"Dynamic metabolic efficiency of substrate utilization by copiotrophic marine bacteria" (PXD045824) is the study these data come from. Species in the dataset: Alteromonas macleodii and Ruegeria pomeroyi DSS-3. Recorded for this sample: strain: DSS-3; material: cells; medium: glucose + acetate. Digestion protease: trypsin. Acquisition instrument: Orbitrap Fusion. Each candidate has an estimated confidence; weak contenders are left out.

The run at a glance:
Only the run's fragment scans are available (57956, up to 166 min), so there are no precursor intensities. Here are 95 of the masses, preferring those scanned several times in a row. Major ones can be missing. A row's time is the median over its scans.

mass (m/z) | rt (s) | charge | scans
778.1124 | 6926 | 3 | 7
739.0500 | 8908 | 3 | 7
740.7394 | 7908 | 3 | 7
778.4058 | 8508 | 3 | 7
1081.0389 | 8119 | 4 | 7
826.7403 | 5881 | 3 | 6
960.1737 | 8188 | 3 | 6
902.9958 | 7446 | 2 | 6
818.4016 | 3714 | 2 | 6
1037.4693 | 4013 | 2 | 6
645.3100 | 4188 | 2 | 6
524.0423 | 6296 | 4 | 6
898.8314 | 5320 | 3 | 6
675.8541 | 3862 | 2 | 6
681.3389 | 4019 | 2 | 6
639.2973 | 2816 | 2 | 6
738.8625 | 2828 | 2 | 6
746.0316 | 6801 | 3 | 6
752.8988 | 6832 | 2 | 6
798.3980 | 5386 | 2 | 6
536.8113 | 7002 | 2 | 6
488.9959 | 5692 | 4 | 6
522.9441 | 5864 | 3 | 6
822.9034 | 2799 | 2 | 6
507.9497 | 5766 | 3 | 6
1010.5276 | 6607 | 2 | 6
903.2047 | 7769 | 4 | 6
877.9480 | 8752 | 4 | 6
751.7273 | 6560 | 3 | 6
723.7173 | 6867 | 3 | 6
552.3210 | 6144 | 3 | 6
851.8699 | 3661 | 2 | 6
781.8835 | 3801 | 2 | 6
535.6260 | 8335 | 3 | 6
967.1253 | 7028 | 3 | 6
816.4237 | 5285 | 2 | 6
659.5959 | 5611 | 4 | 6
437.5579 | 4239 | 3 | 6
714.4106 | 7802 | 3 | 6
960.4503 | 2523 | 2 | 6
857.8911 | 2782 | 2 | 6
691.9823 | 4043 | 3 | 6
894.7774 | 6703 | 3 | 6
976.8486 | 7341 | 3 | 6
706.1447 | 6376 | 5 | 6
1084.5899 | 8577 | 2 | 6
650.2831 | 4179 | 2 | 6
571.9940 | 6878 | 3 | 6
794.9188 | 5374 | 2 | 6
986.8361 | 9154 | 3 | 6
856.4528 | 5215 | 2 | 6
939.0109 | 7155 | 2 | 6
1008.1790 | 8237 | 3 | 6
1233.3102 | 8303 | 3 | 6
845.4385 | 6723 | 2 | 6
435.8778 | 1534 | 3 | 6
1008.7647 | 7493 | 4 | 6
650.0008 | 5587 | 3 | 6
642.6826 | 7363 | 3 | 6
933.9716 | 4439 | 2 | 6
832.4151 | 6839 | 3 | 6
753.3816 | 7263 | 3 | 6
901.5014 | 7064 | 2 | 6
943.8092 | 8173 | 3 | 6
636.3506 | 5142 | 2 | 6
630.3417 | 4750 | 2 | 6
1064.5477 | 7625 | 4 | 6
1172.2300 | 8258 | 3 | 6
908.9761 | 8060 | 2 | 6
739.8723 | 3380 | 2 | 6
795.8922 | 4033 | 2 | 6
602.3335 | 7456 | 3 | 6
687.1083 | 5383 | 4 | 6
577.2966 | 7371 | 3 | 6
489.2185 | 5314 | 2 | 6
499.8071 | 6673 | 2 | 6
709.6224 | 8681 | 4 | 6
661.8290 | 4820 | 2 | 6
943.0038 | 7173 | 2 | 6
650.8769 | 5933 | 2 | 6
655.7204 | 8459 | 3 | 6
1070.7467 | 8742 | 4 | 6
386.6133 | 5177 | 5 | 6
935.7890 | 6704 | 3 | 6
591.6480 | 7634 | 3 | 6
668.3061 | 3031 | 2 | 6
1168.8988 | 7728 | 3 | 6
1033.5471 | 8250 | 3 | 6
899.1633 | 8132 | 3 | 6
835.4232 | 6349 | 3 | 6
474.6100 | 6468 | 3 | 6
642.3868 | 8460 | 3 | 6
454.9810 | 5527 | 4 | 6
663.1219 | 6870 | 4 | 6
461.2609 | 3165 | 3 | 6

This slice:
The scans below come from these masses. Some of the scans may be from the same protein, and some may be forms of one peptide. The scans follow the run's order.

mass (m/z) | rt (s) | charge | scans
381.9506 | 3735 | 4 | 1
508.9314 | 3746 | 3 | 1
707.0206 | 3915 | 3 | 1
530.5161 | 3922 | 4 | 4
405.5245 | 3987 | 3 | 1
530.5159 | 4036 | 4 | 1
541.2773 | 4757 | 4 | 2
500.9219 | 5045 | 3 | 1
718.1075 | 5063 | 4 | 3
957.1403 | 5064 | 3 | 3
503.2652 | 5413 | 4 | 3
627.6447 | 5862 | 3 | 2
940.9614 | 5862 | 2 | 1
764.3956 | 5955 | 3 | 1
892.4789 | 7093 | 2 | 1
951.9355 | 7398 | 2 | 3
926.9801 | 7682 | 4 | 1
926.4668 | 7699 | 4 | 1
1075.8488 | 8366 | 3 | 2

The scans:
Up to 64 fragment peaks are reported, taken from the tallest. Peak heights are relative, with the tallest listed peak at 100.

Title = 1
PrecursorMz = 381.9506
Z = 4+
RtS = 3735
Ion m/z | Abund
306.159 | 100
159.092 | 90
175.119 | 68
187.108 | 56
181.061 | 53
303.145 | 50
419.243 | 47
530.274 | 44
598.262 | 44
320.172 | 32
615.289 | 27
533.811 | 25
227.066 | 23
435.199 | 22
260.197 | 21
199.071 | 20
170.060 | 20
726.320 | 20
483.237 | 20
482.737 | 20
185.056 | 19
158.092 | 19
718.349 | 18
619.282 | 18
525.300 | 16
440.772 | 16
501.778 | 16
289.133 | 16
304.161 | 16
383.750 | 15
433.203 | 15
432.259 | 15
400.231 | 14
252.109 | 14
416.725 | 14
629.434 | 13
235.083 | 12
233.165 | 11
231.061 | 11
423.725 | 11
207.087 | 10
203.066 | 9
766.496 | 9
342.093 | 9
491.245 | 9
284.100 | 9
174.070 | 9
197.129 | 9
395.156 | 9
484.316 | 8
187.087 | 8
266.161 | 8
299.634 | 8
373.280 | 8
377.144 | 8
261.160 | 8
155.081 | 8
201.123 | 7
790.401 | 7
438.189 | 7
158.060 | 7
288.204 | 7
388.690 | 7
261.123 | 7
Annotated peaks: 159.092 imm(W), 227.066 b2-H2O, 260.197 y2, 342.093 b3-H2O, 373.280 y3, 383.750 y6²⁺, 432.259 y7-NH3²⁺, 438.189 internal WNH, 440.772 y7²⁺, 484.316 y4-NH3, 525.300 y8-NH3²⁺, 533.811 y8²⁺, 629.434 y5, 766.496 y6
Proposed peptide: EDDVWNHKQLLK
Reliability: very strong, 99%
Runners-up: none close
Likely also present: YRYDQLMR [z=3] - 175.119 y1, 306.159 y2, 320.172 b2, 419.243 y3, 483.237 b3, 598.262 b4, 726.320 b5

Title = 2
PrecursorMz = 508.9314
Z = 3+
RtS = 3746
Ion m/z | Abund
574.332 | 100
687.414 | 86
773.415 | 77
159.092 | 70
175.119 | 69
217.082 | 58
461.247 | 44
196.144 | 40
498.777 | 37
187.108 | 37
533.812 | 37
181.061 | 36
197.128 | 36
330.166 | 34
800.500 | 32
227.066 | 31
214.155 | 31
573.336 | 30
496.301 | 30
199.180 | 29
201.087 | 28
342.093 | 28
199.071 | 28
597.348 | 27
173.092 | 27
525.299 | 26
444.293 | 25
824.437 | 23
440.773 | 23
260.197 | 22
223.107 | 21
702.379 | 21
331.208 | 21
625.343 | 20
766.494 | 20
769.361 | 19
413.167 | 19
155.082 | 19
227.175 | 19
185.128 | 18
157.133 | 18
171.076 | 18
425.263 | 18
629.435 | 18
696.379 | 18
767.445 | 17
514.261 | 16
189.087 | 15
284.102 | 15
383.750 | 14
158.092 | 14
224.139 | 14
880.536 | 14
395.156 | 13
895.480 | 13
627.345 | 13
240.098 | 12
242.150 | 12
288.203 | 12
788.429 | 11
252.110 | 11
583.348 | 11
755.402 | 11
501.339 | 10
Same neutral mass as scan 1, at another charge and at about the same time. Shared peaks include that scan's y2, y5, y6, y6²⁺, y7²⁺ and y8²⁺.
Annotated peaks: 159.092 imm(W), 217.082 a2, 227.066 b2-H2O, 260.197 y2, 342.093 b3-H2O, 383.750 y6²⁺, 440.773 y7²⁺, 501.339 y4, 525.299 y8-NH3²⁺, 533.812 y8²⁺, 583.348 y9²⁺, 629.435 y5, 766.494 y6, 880.536 y7
Proposed peptide: EDDVWNHKQLLK
Reliability: very strong, 99%
Runners-up: none close

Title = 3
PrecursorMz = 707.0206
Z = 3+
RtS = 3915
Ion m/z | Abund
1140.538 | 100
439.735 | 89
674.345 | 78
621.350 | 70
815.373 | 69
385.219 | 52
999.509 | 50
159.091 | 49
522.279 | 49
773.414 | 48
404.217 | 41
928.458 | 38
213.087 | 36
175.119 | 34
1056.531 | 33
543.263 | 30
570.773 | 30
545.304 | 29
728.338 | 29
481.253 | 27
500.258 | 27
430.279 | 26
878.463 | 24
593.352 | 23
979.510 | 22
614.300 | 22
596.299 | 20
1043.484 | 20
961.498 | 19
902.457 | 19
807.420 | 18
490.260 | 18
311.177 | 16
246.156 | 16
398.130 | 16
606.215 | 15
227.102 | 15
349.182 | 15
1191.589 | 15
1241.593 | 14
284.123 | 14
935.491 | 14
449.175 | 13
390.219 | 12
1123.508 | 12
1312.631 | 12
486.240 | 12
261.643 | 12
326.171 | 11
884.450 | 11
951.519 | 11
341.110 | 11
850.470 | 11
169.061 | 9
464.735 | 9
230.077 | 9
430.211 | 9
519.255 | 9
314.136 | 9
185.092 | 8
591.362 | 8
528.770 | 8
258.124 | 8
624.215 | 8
Annotated peaks: 159.091 imm(W), 175.119 y1, 185.092 internal PD-CO, 213.087 internal PD, 258.124 internal WA, 261.643 b4²⁺, 311.177 b5²⁺, 314.136 internal TPD, 326.171 internal PDI, 349.182 y3, 385.219 b3, 404.217 b6²⁺, 439.735 b7²⁺, 464.735 y9²⁺, 481.253 b8-H2O²⁺, 486.240 y4, 490.260 b8²⁺, 522.279 b4, 543.263 y5, 570.773 y11²⁺, 593.352 a5, 596.299 b10²⁺, 614.300 y6, 621.350 b5, 728.338 y7, 807.420 b6, 815.373 y8, 850.470 a7, 878.463 b7, 928.458 y9, 951.519 a8, 961.498 b8-H2O, 979.510 b8, 1043.484 y10, 1123.508 y11-NH3, 1140.538 y11, 1191.589 b10, 1241.593 y12, 1312.631 y13
Proposed peptide: RLDHVWATPDISNAGHSSR
Reliability: very strong, 99%
Runners-up: none close
Likely also present: EGGDGPEVEDALAR [z=2] - 246.156 y2, 430.279 y4, 545.304 y5, 674.345 y6, 773.414 y7, 902.457 y8, 999.509 y9, 1056.531 y10

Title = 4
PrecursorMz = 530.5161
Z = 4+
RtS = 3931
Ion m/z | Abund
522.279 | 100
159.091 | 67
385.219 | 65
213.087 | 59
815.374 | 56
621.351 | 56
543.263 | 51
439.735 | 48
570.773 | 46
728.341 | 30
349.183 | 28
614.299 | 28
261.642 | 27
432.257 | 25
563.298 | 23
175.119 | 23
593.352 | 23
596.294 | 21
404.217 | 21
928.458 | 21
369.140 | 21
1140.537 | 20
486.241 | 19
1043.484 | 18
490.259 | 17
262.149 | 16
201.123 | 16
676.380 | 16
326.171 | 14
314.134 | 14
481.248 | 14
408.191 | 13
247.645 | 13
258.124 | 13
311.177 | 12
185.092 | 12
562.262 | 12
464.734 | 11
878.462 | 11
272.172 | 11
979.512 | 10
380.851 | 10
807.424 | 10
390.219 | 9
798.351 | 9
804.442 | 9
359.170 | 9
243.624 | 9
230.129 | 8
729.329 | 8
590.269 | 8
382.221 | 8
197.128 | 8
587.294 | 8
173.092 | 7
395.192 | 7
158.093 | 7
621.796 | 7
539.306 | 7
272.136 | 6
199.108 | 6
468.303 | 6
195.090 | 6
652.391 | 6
Same neutral mass as scan 3, at another charge and at about the same time. The peaks in common include that scan's y6, y7, y8, y9, y9²⁺, y10, y11 and y11²⁺.
Annotated peaks: 158.093 y1-NH3, 159.091 imm(W), 173.092 internal AT, 175.119 y1, 185.092 internal PD-CO, 199.108 internal TP, 201.123 internal IS, 213.087 internal PD, 230.129 internal WA-CO, 243.624 y4²⁺, 258.124 internal WA, 261.642 b4²⁺, 262.149 y2, 272.136 y5²⁺, 311.177 b5²⁺, 314.134 internal TPD, 326.171 internal PDI, 349.183 y3, 359.170 internal WAT, 380.851 y11³⁺, 385.219 b3, 404.217 b6²⁺, 408.191 y8²⁺, 439.735 b7²⁺, 464.734 y9²⁺, 481.248 b8-H2O²⁺, 486.241 y4, 490.259 b8²⁺, 522.279 b4, 543.263 y5, 562.262 y11-NH3²⁺, 570.773 y11²⁺, 587.294 b10-H2O²⁺, 593.352 a5, 596.294 b10²⁺, 614.299 y6, 621.351 b5, 728.341 y7, 798.351 y8-NH3, 807.424 b6, 815.374 y8, 878.462 b7, 928.458 y9, 979.512 b8, 1043.484 y10, 1140.537 y11
Proposed peptide: RLDHVWATPDISNAGHSSR
Reliability: very strong, 99%
Runners-up: none close

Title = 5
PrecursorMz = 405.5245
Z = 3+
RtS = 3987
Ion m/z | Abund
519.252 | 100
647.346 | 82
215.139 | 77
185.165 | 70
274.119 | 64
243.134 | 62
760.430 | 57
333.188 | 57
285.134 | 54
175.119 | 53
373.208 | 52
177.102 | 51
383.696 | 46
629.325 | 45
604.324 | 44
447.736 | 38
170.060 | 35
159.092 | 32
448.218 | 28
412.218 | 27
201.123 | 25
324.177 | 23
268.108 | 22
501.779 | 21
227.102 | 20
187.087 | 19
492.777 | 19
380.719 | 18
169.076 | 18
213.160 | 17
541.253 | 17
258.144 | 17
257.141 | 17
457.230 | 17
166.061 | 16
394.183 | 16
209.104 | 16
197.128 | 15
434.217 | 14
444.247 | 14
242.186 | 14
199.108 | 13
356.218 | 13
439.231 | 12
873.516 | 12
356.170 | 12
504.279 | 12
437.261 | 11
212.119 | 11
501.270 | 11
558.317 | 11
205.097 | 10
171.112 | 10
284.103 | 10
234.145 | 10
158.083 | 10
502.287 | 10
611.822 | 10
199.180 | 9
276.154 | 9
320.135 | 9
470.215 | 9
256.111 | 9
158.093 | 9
Annotated peaks: 159.092 imm(W), 258.144 y2-H2O, 274.119 a2, 276.154 y2, 284.103 b2-H2O, 320.135 b5-H2O²⁺, 356.170 internal FHA, 373.208 y3, 383.696 y7²⁺, 394.183 internal HANA, 444.247 y4, 457.230 y8²⁺, 470.215 internal FHAN, 629.325 y6
Proposed peptide: DWFHANAPEK
Reliability: very strong, 99%
Runners-up: none close
Likely also present: VLEILKADSAR [z=3] - 175.119 y1, 213.160 b2, 333.188 y3, 448.218 y4, 519.252 y5, 647.346 y6, 760.430 y7, 873.516 y8

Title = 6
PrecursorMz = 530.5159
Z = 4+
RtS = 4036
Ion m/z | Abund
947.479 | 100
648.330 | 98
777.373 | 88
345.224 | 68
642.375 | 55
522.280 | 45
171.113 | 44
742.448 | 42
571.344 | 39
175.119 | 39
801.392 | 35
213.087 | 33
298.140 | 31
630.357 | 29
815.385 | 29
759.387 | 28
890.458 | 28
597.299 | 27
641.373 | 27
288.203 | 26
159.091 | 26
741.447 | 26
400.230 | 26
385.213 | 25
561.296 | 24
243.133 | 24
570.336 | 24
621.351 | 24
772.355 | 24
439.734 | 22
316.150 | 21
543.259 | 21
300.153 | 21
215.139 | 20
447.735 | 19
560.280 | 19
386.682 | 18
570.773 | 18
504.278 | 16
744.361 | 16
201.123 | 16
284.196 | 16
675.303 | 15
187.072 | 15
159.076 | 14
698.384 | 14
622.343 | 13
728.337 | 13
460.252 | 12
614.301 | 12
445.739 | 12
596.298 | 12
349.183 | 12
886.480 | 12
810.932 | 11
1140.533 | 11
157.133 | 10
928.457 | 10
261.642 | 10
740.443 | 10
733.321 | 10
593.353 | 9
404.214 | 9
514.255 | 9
Same precursor as scan 4, but 2 min later. The peaks in common include that scan's y3, y5, y6, y7, y8, y9, y11 and y11²⁺.
Annotated peaks: 159.091 imm(W), 175.119 y1, 261.642 b4²⁺, 298.140 internal DIS-H2O, 316.150 internal DIS, 349.183 y3, 385.213 b3, 404.214 b6²⁺, 439.734 b7²⁺, 504.278 b4-H2O, 522.280 b4, 543.259 y5, 570.773 y11²⁺, 593.353 a5, 596.298 b10²⁺, 614.301 y6, 621.351 b5, 728.337 y7, 744.361 b13-H2O²⁺, 815.385 y8, 928.457 y9, 1140.533 y11
Proposed peptide: RLDHVWATPDISNAGHSSR
Reliability: very strong, 99%
Runners-up: none close
Likely also present: IGLESTDLRG [z=2] - 171.113 b2, 284.196 b3, 345.224 y3, 460.252 y4, 561.296 y5, 648.330 y6, 777.373 y7, 890.458 y8, 947.479 y9

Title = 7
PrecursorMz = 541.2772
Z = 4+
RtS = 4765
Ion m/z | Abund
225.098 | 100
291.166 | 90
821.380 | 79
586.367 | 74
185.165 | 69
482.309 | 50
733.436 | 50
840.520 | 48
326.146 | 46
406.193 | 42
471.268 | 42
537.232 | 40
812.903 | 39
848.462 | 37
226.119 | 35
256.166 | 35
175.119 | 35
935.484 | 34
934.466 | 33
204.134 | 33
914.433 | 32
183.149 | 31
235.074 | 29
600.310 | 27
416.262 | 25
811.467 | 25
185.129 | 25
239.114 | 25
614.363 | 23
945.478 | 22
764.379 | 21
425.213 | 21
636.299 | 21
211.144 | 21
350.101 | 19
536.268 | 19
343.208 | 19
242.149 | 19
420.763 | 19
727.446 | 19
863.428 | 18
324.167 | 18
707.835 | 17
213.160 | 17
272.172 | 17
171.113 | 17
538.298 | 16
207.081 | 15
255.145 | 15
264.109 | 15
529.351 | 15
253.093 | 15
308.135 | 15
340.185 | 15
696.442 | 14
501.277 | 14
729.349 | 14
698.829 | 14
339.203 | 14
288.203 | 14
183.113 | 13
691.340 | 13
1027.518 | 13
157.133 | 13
Annotated peaks: 185.165 a2, 204.134 y2, 213.160 b2, 291.166 y3, 308.135 internal SHT-H2O, 324.167 internal VSH, 326.146 internal SHT, 340.185 internal PIE, 406.193 y4, 425.213 internal VSHT, 536.268 y10²⁺, 537.232 y5, 538.298 b5, 636.299 y6, 691.340 internal PIEVDH, 698.829 y13-H2O²⁺, 707.835 y13²⁺, 764.379 y14²⁺, 812.903 y15²⁺, 821.380 y8, 863.428 y16²⁺, 934.466 y9
Proposed peptide: IVSHTPIEVDHLGQVMDSGK
Reliability: very strong, 99%
Runners-up: none close
Likely also present: IGALLITPQR [z=2] - 171.113 b2, 175.119 y1, 242.149 b3, 501.277 y4, 614.363 y5, 727.446 y6

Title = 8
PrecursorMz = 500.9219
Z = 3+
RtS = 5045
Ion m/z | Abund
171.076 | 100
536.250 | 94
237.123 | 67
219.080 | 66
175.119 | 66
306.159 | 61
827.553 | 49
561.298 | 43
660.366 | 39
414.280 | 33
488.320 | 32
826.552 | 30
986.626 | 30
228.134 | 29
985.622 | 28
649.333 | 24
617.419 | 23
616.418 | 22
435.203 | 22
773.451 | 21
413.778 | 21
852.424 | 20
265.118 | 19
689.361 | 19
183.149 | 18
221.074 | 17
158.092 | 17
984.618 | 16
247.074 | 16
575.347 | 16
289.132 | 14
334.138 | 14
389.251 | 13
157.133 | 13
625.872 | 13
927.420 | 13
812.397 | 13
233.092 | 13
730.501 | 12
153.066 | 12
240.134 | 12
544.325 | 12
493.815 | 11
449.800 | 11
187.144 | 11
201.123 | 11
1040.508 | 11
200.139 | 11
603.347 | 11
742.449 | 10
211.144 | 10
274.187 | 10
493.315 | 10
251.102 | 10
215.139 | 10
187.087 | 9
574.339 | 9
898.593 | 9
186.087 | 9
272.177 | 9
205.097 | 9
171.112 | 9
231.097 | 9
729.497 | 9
Annotated peaks: 158.092 y1-NH3, 175.119 y1, 187.087 b2-H2O, 205.097 b2, 289.132 y2-NH3, 306.159 y2, 435.203 y3, 536.250 y4, 574.339 b5, 649.333 y5, 689.361 b6, 812.397 y6, 852.424 b7, 927.420 y7, 1040.508 y8
Proposed peptide: FGQKLDYLTEMR
Reliability: very strong, 99%
Runners-up: none close

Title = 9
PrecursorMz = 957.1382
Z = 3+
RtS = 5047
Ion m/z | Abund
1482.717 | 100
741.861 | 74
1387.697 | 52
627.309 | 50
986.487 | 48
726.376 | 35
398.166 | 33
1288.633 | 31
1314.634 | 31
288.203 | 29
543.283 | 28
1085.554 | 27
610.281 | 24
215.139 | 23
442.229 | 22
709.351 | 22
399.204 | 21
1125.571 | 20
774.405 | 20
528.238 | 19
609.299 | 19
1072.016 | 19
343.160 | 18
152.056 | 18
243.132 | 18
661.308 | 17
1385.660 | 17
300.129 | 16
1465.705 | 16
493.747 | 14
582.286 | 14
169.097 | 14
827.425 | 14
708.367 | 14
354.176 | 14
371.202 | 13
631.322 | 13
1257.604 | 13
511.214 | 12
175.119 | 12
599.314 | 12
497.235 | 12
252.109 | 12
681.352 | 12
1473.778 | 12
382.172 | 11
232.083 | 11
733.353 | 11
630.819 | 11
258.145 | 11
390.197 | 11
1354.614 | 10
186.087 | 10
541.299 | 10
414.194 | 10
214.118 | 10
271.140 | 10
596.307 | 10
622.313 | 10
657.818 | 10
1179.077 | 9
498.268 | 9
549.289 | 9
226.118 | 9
Annotated peaks: 169.097 internal PA, 186.087 internal AGG, 214.118 internal VN, 215.139 a2, 226.118 internal PAG, 243.132 b2, 252.109 internal HN, 258.145 y2-H2O, 271.140 internal NGV, 343.160 internal EVN, 390.197 y3, 398.166 internal PAGGD, 414.194 b4, 493.747 y8²⁺, 497.235 internal PAGGDV, 543.283 y9²⁺, 596.307 b6-H2O, 657.818 y12²⁺, 733.353 y14-NH3²⁺, 741.861 y14²⁺, 774.405 y6, 986.487 y8, 1072.016 y19²⁺, 1085.554 y9, 1125.571 b10, 1179.077 y21²⁺, 1257.604 y11, 1288.633 b11, 1314.634 y12, 1385.660 y13, 1387.697 b12, 1465.705 y14-NH3, 1482.717 y14
Proposed peptide: LENGVTIHNFYVPAGGDVPDREVNEK
Reliability: very strong, 99%
Runners-up: none close

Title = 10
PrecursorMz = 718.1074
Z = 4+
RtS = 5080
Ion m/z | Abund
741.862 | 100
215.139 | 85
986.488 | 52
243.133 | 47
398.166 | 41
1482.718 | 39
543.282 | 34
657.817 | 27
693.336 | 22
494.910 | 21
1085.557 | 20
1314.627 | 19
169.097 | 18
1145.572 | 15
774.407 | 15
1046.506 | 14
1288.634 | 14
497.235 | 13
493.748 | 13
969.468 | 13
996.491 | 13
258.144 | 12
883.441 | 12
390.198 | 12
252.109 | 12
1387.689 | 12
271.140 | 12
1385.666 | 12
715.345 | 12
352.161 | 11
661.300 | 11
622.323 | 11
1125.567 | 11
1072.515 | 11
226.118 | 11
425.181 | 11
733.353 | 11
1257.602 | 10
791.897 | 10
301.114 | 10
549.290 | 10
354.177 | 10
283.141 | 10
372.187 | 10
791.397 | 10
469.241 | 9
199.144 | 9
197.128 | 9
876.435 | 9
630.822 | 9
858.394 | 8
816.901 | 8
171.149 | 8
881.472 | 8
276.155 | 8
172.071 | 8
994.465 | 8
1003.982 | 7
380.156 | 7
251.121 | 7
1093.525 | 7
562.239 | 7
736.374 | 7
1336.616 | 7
The same neutral mass as scan 9, at another charge. Recurring here: that scan's y9, y9²⁺, y11, y12, y12²⁺, y13, y14 and y14²⁺.
Annotated peaks: 169.097 internal PA, 172.071 internal NG, 197.128 internal VP, 215.139 a2, 226.118 internal PAG, 243.133 b2, 252.109 internal HN, 258.144 y2-H2O, 271.140 internal NGV, 276.155 y2, 283.141 internal PAGG, 301.114 internal ENG, 372.187 y3-H2O, 390.198 y3, 398.166 internal PAGGD, 425.181 internal NFY, 493.748 y8²⁺, 494.910 y14³⁺, 497.235 internal PAGGDV, 543.282 y9²⁺, 562.239 internal HNFY, 657.817 y12²⁺, 693.336 y13²⁺, 733.353 y14-NH3²⁺, 741.862 y14²⁺, 774.407 y6, 791.397 y15²⁺, 791.897 y15²⁺ isotope, 876.435 y24³⁺, 969.468 y8-NH3, 986.488 y8, 1085.557 y9, 1125.567 b10, 1257.602 y11, 1288.634 b11, 1314.627 y12, 1385.666 y13, 1387.689 b12, 1482.718 y14
Proposed peptide: LENGVTIHNFYVPAGGDVPDREVNEK
Reliability: strong, 90%
Runners-up: none close

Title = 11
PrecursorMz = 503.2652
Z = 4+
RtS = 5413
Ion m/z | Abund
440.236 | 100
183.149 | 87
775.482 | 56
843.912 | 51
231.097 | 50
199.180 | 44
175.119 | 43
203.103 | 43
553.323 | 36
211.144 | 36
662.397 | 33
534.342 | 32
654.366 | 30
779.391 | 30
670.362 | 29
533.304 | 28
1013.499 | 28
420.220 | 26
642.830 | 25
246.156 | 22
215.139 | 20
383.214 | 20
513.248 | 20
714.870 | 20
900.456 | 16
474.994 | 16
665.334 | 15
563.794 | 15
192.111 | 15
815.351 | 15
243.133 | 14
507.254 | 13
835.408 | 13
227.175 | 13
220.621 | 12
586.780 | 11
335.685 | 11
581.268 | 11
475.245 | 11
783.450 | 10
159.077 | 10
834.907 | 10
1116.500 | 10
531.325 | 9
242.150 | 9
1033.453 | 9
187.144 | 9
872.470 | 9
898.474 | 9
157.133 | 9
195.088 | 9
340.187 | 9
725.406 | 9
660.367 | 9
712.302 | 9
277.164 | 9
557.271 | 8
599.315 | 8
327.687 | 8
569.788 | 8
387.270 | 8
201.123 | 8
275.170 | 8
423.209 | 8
Annotated peaks: 175.119 y1, 183.149 a2, 187.144 internal TL-CO, 192.111 y3²⁺, 195.088 internal GH, 211.144 b2, 215.139 internal TL, 220.621 y4²⁺, 243.133 internal IE, 246.156 y2, 277.164 y5²⁺, 327.687 y6²⁺, 340.187 internal PIE, 383.214 y3, 423.209 y4-NH3, 440.236 y4, 474.994 y17⁴⁺, 475.245 y17⁴⁺ isotope, 553.323 y5, 569.788 b10²⁺, 654.366 y6, 665.334 y12²⁺, 714.870 y13²⁺, 725.406 y7, 779.391 y14²⁺, 834.907 y15-H2O²⁺, 835.408 y15-H2O²⁺ isotope, 843.912 y15²⁺, 872.470 y8, 900.456 y16²⁺
Proposed peptide: LPIEEVGREDFATLGHAR
Reliability: very strong, 99%
Runners-up: none close

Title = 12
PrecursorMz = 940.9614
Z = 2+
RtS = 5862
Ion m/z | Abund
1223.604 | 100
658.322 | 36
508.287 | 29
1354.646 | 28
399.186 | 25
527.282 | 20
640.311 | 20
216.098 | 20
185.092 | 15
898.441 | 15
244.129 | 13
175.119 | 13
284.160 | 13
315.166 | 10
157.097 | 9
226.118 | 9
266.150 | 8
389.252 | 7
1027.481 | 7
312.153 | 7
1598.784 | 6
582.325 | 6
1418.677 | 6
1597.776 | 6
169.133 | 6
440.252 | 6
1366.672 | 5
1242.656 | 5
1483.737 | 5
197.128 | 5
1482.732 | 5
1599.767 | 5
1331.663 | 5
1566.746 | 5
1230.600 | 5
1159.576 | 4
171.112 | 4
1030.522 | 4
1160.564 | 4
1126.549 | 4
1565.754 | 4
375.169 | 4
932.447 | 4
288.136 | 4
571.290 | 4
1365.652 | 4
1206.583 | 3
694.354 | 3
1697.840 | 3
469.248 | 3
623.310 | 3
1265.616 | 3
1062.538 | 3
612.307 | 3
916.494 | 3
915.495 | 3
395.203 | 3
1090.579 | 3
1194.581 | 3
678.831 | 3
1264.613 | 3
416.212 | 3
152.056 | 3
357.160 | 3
Annotated peaks: 157.097 a2, 169.133 internal PV-CO, 171.112 internal LG, 175.119 y1, 185.092 b2, 197.128 internal PV, 244.129 internal DK, 266.150 b3-H2O, 284.160 b3, 312.153 internal PVD, 375.169 internal DKM, 395.203 y3, 399.186 b4, 440.252 internal PVDK, 508.287 y4, 527.282 b5, 571.290 internal PVDKM, 612.307 y11²⁺, 623.310 y5, 640.311 b6-H2O, 658.322 b6, 694.354 y6, 898.441 y8, 932.447 parent-NH3²⁺, 1027.481 y9, 1126.549 y10, 1206.583 y11-NH3, 1223.604 y11, 1354.646 y12, 1482.732 y13, 1483.737 y13 isotope, 1597.776 y14, 1598.784 y14 isotope
Proposed peptide: SPVDKMPVEGFADLGYR
Reliability: very strong, 99%
Runners-up: none close

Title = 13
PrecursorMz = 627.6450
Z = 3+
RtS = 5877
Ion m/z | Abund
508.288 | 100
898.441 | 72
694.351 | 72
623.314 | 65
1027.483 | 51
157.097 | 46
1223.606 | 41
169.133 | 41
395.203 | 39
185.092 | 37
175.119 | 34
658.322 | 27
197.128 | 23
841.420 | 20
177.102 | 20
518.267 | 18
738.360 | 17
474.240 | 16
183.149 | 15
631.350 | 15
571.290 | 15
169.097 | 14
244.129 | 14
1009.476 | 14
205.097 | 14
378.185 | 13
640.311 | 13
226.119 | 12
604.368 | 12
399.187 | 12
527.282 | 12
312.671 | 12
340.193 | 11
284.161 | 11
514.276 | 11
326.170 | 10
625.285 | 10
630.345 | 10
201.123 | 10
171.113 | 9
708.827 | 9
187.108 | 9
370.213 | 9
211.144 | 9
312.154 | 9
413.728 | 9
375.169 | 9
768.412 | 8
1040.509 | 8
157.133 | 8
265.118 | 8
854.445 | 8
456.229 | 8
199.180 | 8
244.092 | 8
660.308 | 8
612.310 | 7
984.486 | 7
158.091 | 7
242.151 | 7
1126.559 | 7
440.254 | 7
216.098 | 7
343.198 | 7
The same neutral mass as scan 12, at another charge and at about the same time. The peaks in common include that scan's y4, y5, y6, y8, y9, y10, y11 and y11²⁺.
Annotated peaks: 157.097 a2, 158.091 y1-NH3, 169.133 internal PV-CO, 171.113 internal LG, 175.119 y1, 177.102 internal GF-CO, 185.092 b2, 197.128 internal PV, 205.097 internal GF, 244.129 internal DK, 284.161 b3, 312.154 internal PVD, 326.170 internal PVE, 343.198 internal VDK, 375.169 internal DKM, 395.203 y3, 399.187 b4, 474.240 internal VDKM, 508.288 y4, 527.282 b5, 571.290 internal PVDKM, 612.310 y11²⁺, 623.314 y5, 640.311 b6-H2O, 658.322 b6, 694.351 y6, 841.420 y7, 854.445 b8, 898.441 y8, 1009.476 y9-H2O, 1027.483 y9, 1040.509 b10, 1126.559 y10, 1223.606 y11
Proposed peptide: SPVDKMPVEGFADLGYR
Reliability: very strong, 99%
Runners-up: none close

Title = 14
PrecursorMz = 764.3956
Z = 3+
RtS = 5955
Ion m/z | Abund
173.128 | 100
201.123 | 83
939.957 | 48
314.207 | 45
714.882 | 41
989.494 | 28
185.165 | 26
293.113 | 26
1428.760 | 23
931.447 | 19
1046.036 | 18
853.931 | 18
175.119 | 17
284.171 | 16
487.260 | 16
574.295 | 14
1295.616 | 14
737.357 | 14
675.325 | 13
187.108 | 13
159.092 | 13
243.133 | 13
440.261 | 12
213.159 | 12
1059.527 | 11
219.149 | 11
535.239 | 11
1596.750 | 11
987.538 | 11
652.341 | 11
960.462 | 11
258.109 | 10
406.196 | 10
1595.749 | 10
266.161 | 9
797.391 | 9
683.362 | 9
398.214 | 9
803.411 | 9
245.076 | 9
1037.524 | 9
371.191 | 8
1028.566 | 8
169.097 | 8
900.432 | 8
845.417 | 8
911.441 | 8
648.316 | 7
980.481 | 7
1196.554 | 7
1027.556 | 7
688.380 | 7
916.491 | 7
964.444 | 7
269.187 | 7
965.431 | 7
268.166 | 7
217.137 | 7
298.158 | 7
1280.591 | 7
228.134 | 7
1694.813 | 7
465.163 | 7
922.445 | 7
Annotated peaks: 159.092 imm(W), 169.097 internal AP, 173.128 a2, 185.165 internal LV-CO, 201.123 b2, 213.159 internal LV, 228.134 internal LN, 245.076 internal ED, 266.161 y2-H2O, 284.171 y2, 314.207 b3, 398.214 y3, 648.316 y10²⁺, 683.362 y5, 797.391 y13²⁺, 845.417 y14-NH3²⁺, 853.931 y14²⁺, 911.441 y15²⁺, 931.447 y16-NH3²⁺, 939.957 y16²⁺, 980.481 y17-H2O²⁺, 989.494 y17²⁺, 1037.524 y18-NH3²⁺, 1046.036 y18²⁺, 1295.616 y10
Proposed peptide: SILVGDLNIAPREDDVWNHK
Reliability: very strong, 99%
Runners-up: none close
Likely also present: VGLRFDLPEPPEPPRGPAAPGMDPDAPPR [z=4] - 175.119 y1, 440.261 y4, 652.341 y6, 688.380 b6, 1027.556 b9

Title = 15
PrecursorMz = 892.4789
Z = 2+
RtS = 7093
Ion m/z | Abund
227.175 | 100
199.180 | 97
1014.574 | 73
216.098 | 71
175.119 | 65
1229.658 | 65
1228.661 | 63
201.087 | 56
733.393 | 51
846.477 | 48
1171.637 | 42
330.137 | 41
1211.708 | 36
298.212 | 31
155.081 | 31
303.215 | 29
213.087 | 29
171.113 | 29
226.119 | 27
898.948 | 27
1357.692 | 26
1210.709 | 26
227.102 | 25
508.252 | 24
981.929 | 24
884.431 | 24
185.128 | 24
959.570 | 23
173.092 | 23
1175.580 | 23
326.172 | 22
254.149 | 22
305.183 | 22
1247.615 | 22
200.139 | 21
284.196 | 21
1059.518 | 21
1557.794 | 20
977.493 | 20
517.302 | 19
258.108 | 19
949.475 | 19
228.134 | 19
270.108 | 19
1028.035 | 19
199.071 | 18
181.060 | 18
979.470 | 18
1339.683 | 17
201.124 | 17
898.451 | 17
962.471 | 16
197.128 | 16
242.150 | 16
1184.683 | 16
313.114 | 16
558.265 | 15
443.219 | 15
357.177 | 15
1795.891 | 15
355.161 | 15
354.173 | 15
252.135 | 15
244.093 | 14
Annotated peaks: 199.180 a2, 227.175 b2, 270.108 internal GPD, 298.212 b3, 326.172 internal PDI, 517.302 y4, 733.393 y6, 846.477 y7, 959.570 y8, 1171.637 y10, 1228.661 y11, 1229.658 y11 isotope, 1339.683 y12-H2O, 1357.692 y12, 1557.794 y14
Proposed peptide: LLAEEGPDILCLQEIK
Reliability: very strong, 99%
Runners-up: none close

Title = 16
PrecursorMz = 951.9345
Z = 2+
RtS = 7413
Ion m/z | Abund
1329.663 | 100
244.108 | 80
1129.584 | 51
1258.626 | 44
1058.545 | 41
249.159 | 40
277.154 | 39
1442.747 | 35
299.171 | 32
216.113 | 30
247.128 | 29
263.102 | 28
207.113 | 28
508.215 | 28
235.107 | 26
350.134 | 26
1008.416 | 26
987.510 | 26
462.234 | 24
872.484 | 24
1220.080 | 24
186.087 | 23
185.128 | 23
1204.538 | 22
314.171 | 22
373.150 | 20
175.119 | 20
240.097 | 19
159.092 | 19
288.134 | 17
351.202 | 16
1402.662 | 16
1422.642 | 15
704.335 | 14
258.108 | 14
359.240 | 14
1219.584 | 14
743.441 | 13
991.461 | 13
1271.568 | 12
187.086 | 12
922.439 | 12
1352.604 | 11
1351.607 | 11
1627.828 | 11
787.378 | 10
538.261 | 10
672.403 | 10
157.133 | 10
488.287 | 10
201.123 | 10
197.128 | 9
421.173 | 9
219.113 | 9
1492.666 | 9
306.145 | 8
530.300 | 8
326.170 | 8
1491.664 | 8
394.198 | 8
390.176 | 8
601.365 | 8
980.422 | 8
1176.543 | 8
Annotated peaks: 159.092 imm(W), 216.113 a2, 244.108 b2, 247.128 y2, 288.134 internal FAS-H2O, 306.145 internal FAS, 350.134 internal SFD, 373.150 b3, 394.198 y3, 421.173 internal ASFD, 508.215 internal PSDHA, 980.422 a9, 1008.416 b9, 1176.543 a11, 1204.538 b11, 1351.607 b12, 1352.604 b12 isotope, 1402.662 y13, 1422.642 b13, 1491.664 b14-H2O, 1492.666 b14-H2O isotope
Proposed peptide: GWEQPSDHAPVFASFDL
Reliability: very strong, 99%
Runners-up: none close
Likely also present: YLGQIAEAADEAAIEAIR [z=2] - 175.119 y1, 277.154 b2, 359.240 y3, 462.234 b4, 601.365 y5, 672.403 y6, 743.441 y7, 872.484 y8, 987.510 y9, 1058.545 y10, 1129.584 y11, 1258.626 y12, 1329.663 y13, 1442.747 y14, 1627.828 y16

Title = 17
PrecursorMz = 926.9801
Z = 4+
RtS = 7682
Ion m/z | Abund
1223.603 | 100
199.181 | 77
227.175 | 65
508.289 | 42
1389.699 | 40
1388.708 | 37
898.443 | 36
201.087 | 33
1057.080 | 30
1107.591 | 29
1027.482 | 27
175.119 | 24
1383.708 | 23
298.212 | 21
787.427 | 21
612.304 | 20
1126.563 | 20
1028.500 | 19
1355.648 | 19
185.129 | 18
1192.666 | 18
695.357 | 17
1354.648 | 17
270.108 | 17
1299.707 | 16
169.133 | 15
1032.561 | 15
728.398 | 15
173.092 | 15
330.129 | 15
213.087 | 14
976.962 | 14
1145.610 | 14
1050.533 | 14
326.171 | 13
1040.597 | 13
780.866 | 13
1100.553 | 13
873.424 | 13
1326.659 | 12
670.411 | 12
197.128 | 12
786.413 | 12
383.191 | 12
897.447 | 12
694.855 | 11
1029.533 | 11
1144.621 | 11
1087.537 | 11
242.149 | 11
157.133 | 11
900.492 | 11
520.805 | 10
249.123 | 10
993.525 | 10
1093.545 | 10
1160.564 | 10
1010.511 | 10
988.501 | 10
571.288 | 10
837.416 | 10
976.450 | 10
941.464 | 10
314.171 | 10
Annotated peaks: 175.119 y1, 199.181 a2, 227.175 b2, 270.108 internal GPD, 298.212 b3, 314.171 internal LAE, 326.171 internal PDI, 330.129 internal AEE, 383.191 internal GPDI, 508.289 y4, 571.288 internal PVDKM, 612.304 y11²⁺, 897.447 y16²⁺, 898.443 y8, 1027.482 y9, 1223.603 y11, 1326.659 y23²⁺, 1354.648 y12, 1355.648 y12 isotope
Proposed peptide: LLAEEGPDILC[+57.0215]LQEIKSPVDKMPVEGFADLGYR at M+2
Reliability: strong, 90%
Runners-up: none close

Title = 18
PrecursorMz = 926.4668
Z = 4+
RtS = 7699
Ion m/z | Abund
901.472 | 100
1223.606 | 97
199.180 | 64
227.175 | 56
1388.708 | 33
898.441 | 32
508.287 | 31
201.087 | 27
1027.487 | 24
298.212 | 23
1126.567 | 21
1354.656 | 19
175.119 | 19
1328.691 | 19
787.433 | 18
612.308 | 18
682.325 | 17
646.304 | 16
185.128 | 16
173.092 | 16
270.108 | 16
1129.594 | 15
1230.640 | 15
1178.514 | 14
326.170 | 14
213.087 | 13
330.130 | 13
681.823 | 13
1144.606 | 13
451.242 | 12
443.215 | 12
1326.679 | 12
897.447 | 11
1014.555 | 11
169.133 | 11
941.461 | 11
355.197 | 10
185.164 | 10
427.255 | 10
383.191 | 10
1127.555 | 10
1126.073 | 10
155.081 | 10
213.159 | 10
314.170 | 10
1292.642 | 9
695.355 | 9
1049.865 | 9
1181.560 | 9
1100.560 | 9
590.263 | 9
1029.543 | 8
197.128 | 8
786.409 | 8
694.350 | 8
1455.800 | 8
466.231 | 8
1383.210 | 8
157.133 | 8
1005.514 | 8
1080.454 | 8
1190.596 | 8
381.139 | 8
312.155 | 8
Relative to scan 13, this peptide measures about 1821.92 Da heavier. Recurring here: that scan's y1, y4, y6, y8, y9, y11 and y11²⁺.
Annotated peaks: 155.081 internal GP, 157.133 internal LA-CO, 169.133 internal PV-CO, 173.092 internal AE-CO, 175.119 y1, 185.128 internal LA, 197.128 internal PV, 199.180 a2, 201.087 internal AE, 213.087 internal PD, 227.175 b2, 270.108 internal GPD, 298.212 b3, 312.155 internal PVD, 314.170 internal LAE, 326.170 internal PDI, 330.130 internal AEE, 383.191 internal GPDI, 427.255 b4, 443.215 internal LAEE, 508.287 y4, 612.308 y11²⁺, 694.350 y6, 897.447 y16²⁺, 898.441 y8, 1027.487 y9, 1049.865 y28³⁺, 1126.073 y20²⁺, 1126.567 y20²⁺ isotope, 1223.606 y11, 1354.656 y12, 1383.210 y24²⁺
Proposed peptide: LLAEEGPDILC[+57.0215]LQEIKSPVDKMPVEGFADLGYR
Reliability: strong, 90%
Runners-up: none close

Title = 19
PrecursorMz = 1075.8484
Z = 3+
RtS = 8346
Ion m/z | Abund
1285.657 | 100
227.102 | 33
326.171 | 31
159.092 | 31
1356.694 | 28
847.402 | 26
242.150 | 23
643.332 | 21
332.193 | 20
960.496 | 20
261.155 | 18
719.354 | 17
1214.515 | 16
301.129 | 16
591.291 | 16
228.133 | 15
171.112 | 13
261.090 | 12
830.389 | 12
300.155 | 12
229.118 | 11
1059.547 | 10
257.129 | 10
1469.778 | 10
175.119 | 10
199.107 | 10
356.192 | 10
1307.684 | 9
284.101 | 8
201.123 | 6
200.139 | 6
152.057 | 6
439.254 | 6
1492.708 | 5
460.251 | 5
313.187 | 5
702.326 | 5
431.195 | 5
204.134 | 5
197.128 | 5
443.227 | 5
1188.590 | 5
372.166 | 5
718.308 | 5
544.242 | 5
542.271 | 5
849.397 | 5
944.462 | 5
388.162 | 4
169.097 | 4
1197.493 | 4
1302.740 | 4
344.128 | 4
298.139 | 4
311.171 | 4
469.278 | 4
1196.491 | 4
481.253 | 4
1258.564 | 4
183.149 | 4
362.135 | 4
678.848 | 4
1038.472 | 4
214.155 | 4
Annotated peaks: none made
Proposed peptide: no peptide assigned
Seems to contain ions of: AVMETGEFDYAWNLQLAPEVIQQMQAGGK [z=3] - 171.112 b2, 204.134 y2, 261.155 y3, 332.193 y4, 431.195 b4, 460.251 y5, 591.291 y6, 718.308 b7, 719.354 y7, 960.496 y9, 1285.657 y12, 1356.694 y13, 1469.778 y14

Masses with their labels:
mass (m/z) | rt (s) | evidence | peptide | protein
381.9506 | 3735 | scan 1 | EDDVWNHKQLLK | Exodeoxyribonuclease III, putative (Q5LMY7)
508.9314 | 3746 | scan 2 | EDDVWNHKQLLK | Exodeoxyribonuclease III, putative (Q5LMY7)
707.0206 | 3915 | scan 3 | RLDHVWATPDISNAGHSSR | Exodeoxyribonuclease III, putative (Q5LMY7)
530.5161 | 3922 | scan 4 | RLDHVWATPDISNAGHSSR | Exodeoxyribonuclease III, putative (Q5LMY7)
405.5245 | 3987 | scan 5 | DWFHANAPEK | Exodeoxyribonuclease III, putative (Q5LMY7)
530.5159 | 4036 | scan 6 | RLDHVWATPDISNAGHSSR | Exodeoxyribonuclease III, putative (Q5LMY7)
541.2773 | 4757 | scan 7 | IVSHTPIEVDHLGQVMDSGK | Exodeoxyribonuclease III, putative (Q5LMY7)
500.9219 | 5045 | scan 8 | FGQKLDYLTEMR | Exodeoxyribonuclease III, putative (Q5LMY7)
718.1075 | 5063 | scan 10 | LENGVTIHNFYVPAGGDVPDREVNEK | Exodeoxyribonuclease III, putative (Q5LMY7)
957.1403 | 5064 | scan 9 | LENGVTIHNFYVPAGGDVPDREVNEK | Exodeoxyribonuclease III, putative (Q5LMY7)
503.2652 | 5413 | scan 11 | LPIEEVGREDFATLGHAR | Exodeoxyribonuclease III, putative (Q5LMY7)
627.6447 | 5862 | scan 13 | SPVDKMPVEGFADLGYR | Exodeoxyribonuclease III, putative (Q5LMY7)
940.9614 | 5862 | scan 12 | SPVDKMPVEGFADLGYR | Exodeoxyribonuclease III, putative (Q5LMY7)
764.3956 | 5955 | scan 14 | SILVGDLNIAPREDDVWNHK | Exodeoxyribonuclease III, putative (Q5LMY7)
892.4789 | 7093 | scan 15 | LLAEEGPDILCLQEIK | Exodeoxyribonuclease III, putative (Q5LMY7)
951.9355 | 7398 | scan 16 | GWEQPSDHAPVFASFDL | Exodeoxyribonuclease III, putative (Q5LMY7)
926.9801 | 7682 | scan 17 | LLAEEGPDILC[+57.0215]LQEIKSPVDKMPVEGFADLGYR at M+2 | Exodeoxyribonuclease III, putative (Q5LMY7)
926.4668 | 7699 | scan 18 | LLAEEGPDILC[+57.0215]LQEIKSPVDKMPVEGFADLGYR | Exodeoxyribonuclease III, putative (Q5LMY7)
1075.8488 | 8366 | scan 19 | not assigned | -

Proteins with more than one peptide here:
- Scans 1, 2, 3, 4, 5, 6, 7, 8, 9, 10, 11, 12, 13, 14, 15, 16, 17 and 18: 12 peptides of Exodeoxyribonuclease III, putative (SPO3425, Q5LMY7). These scans cover residues 23-55, 74-91, 97-188, 221-239 and 246-262 of its 262 residues.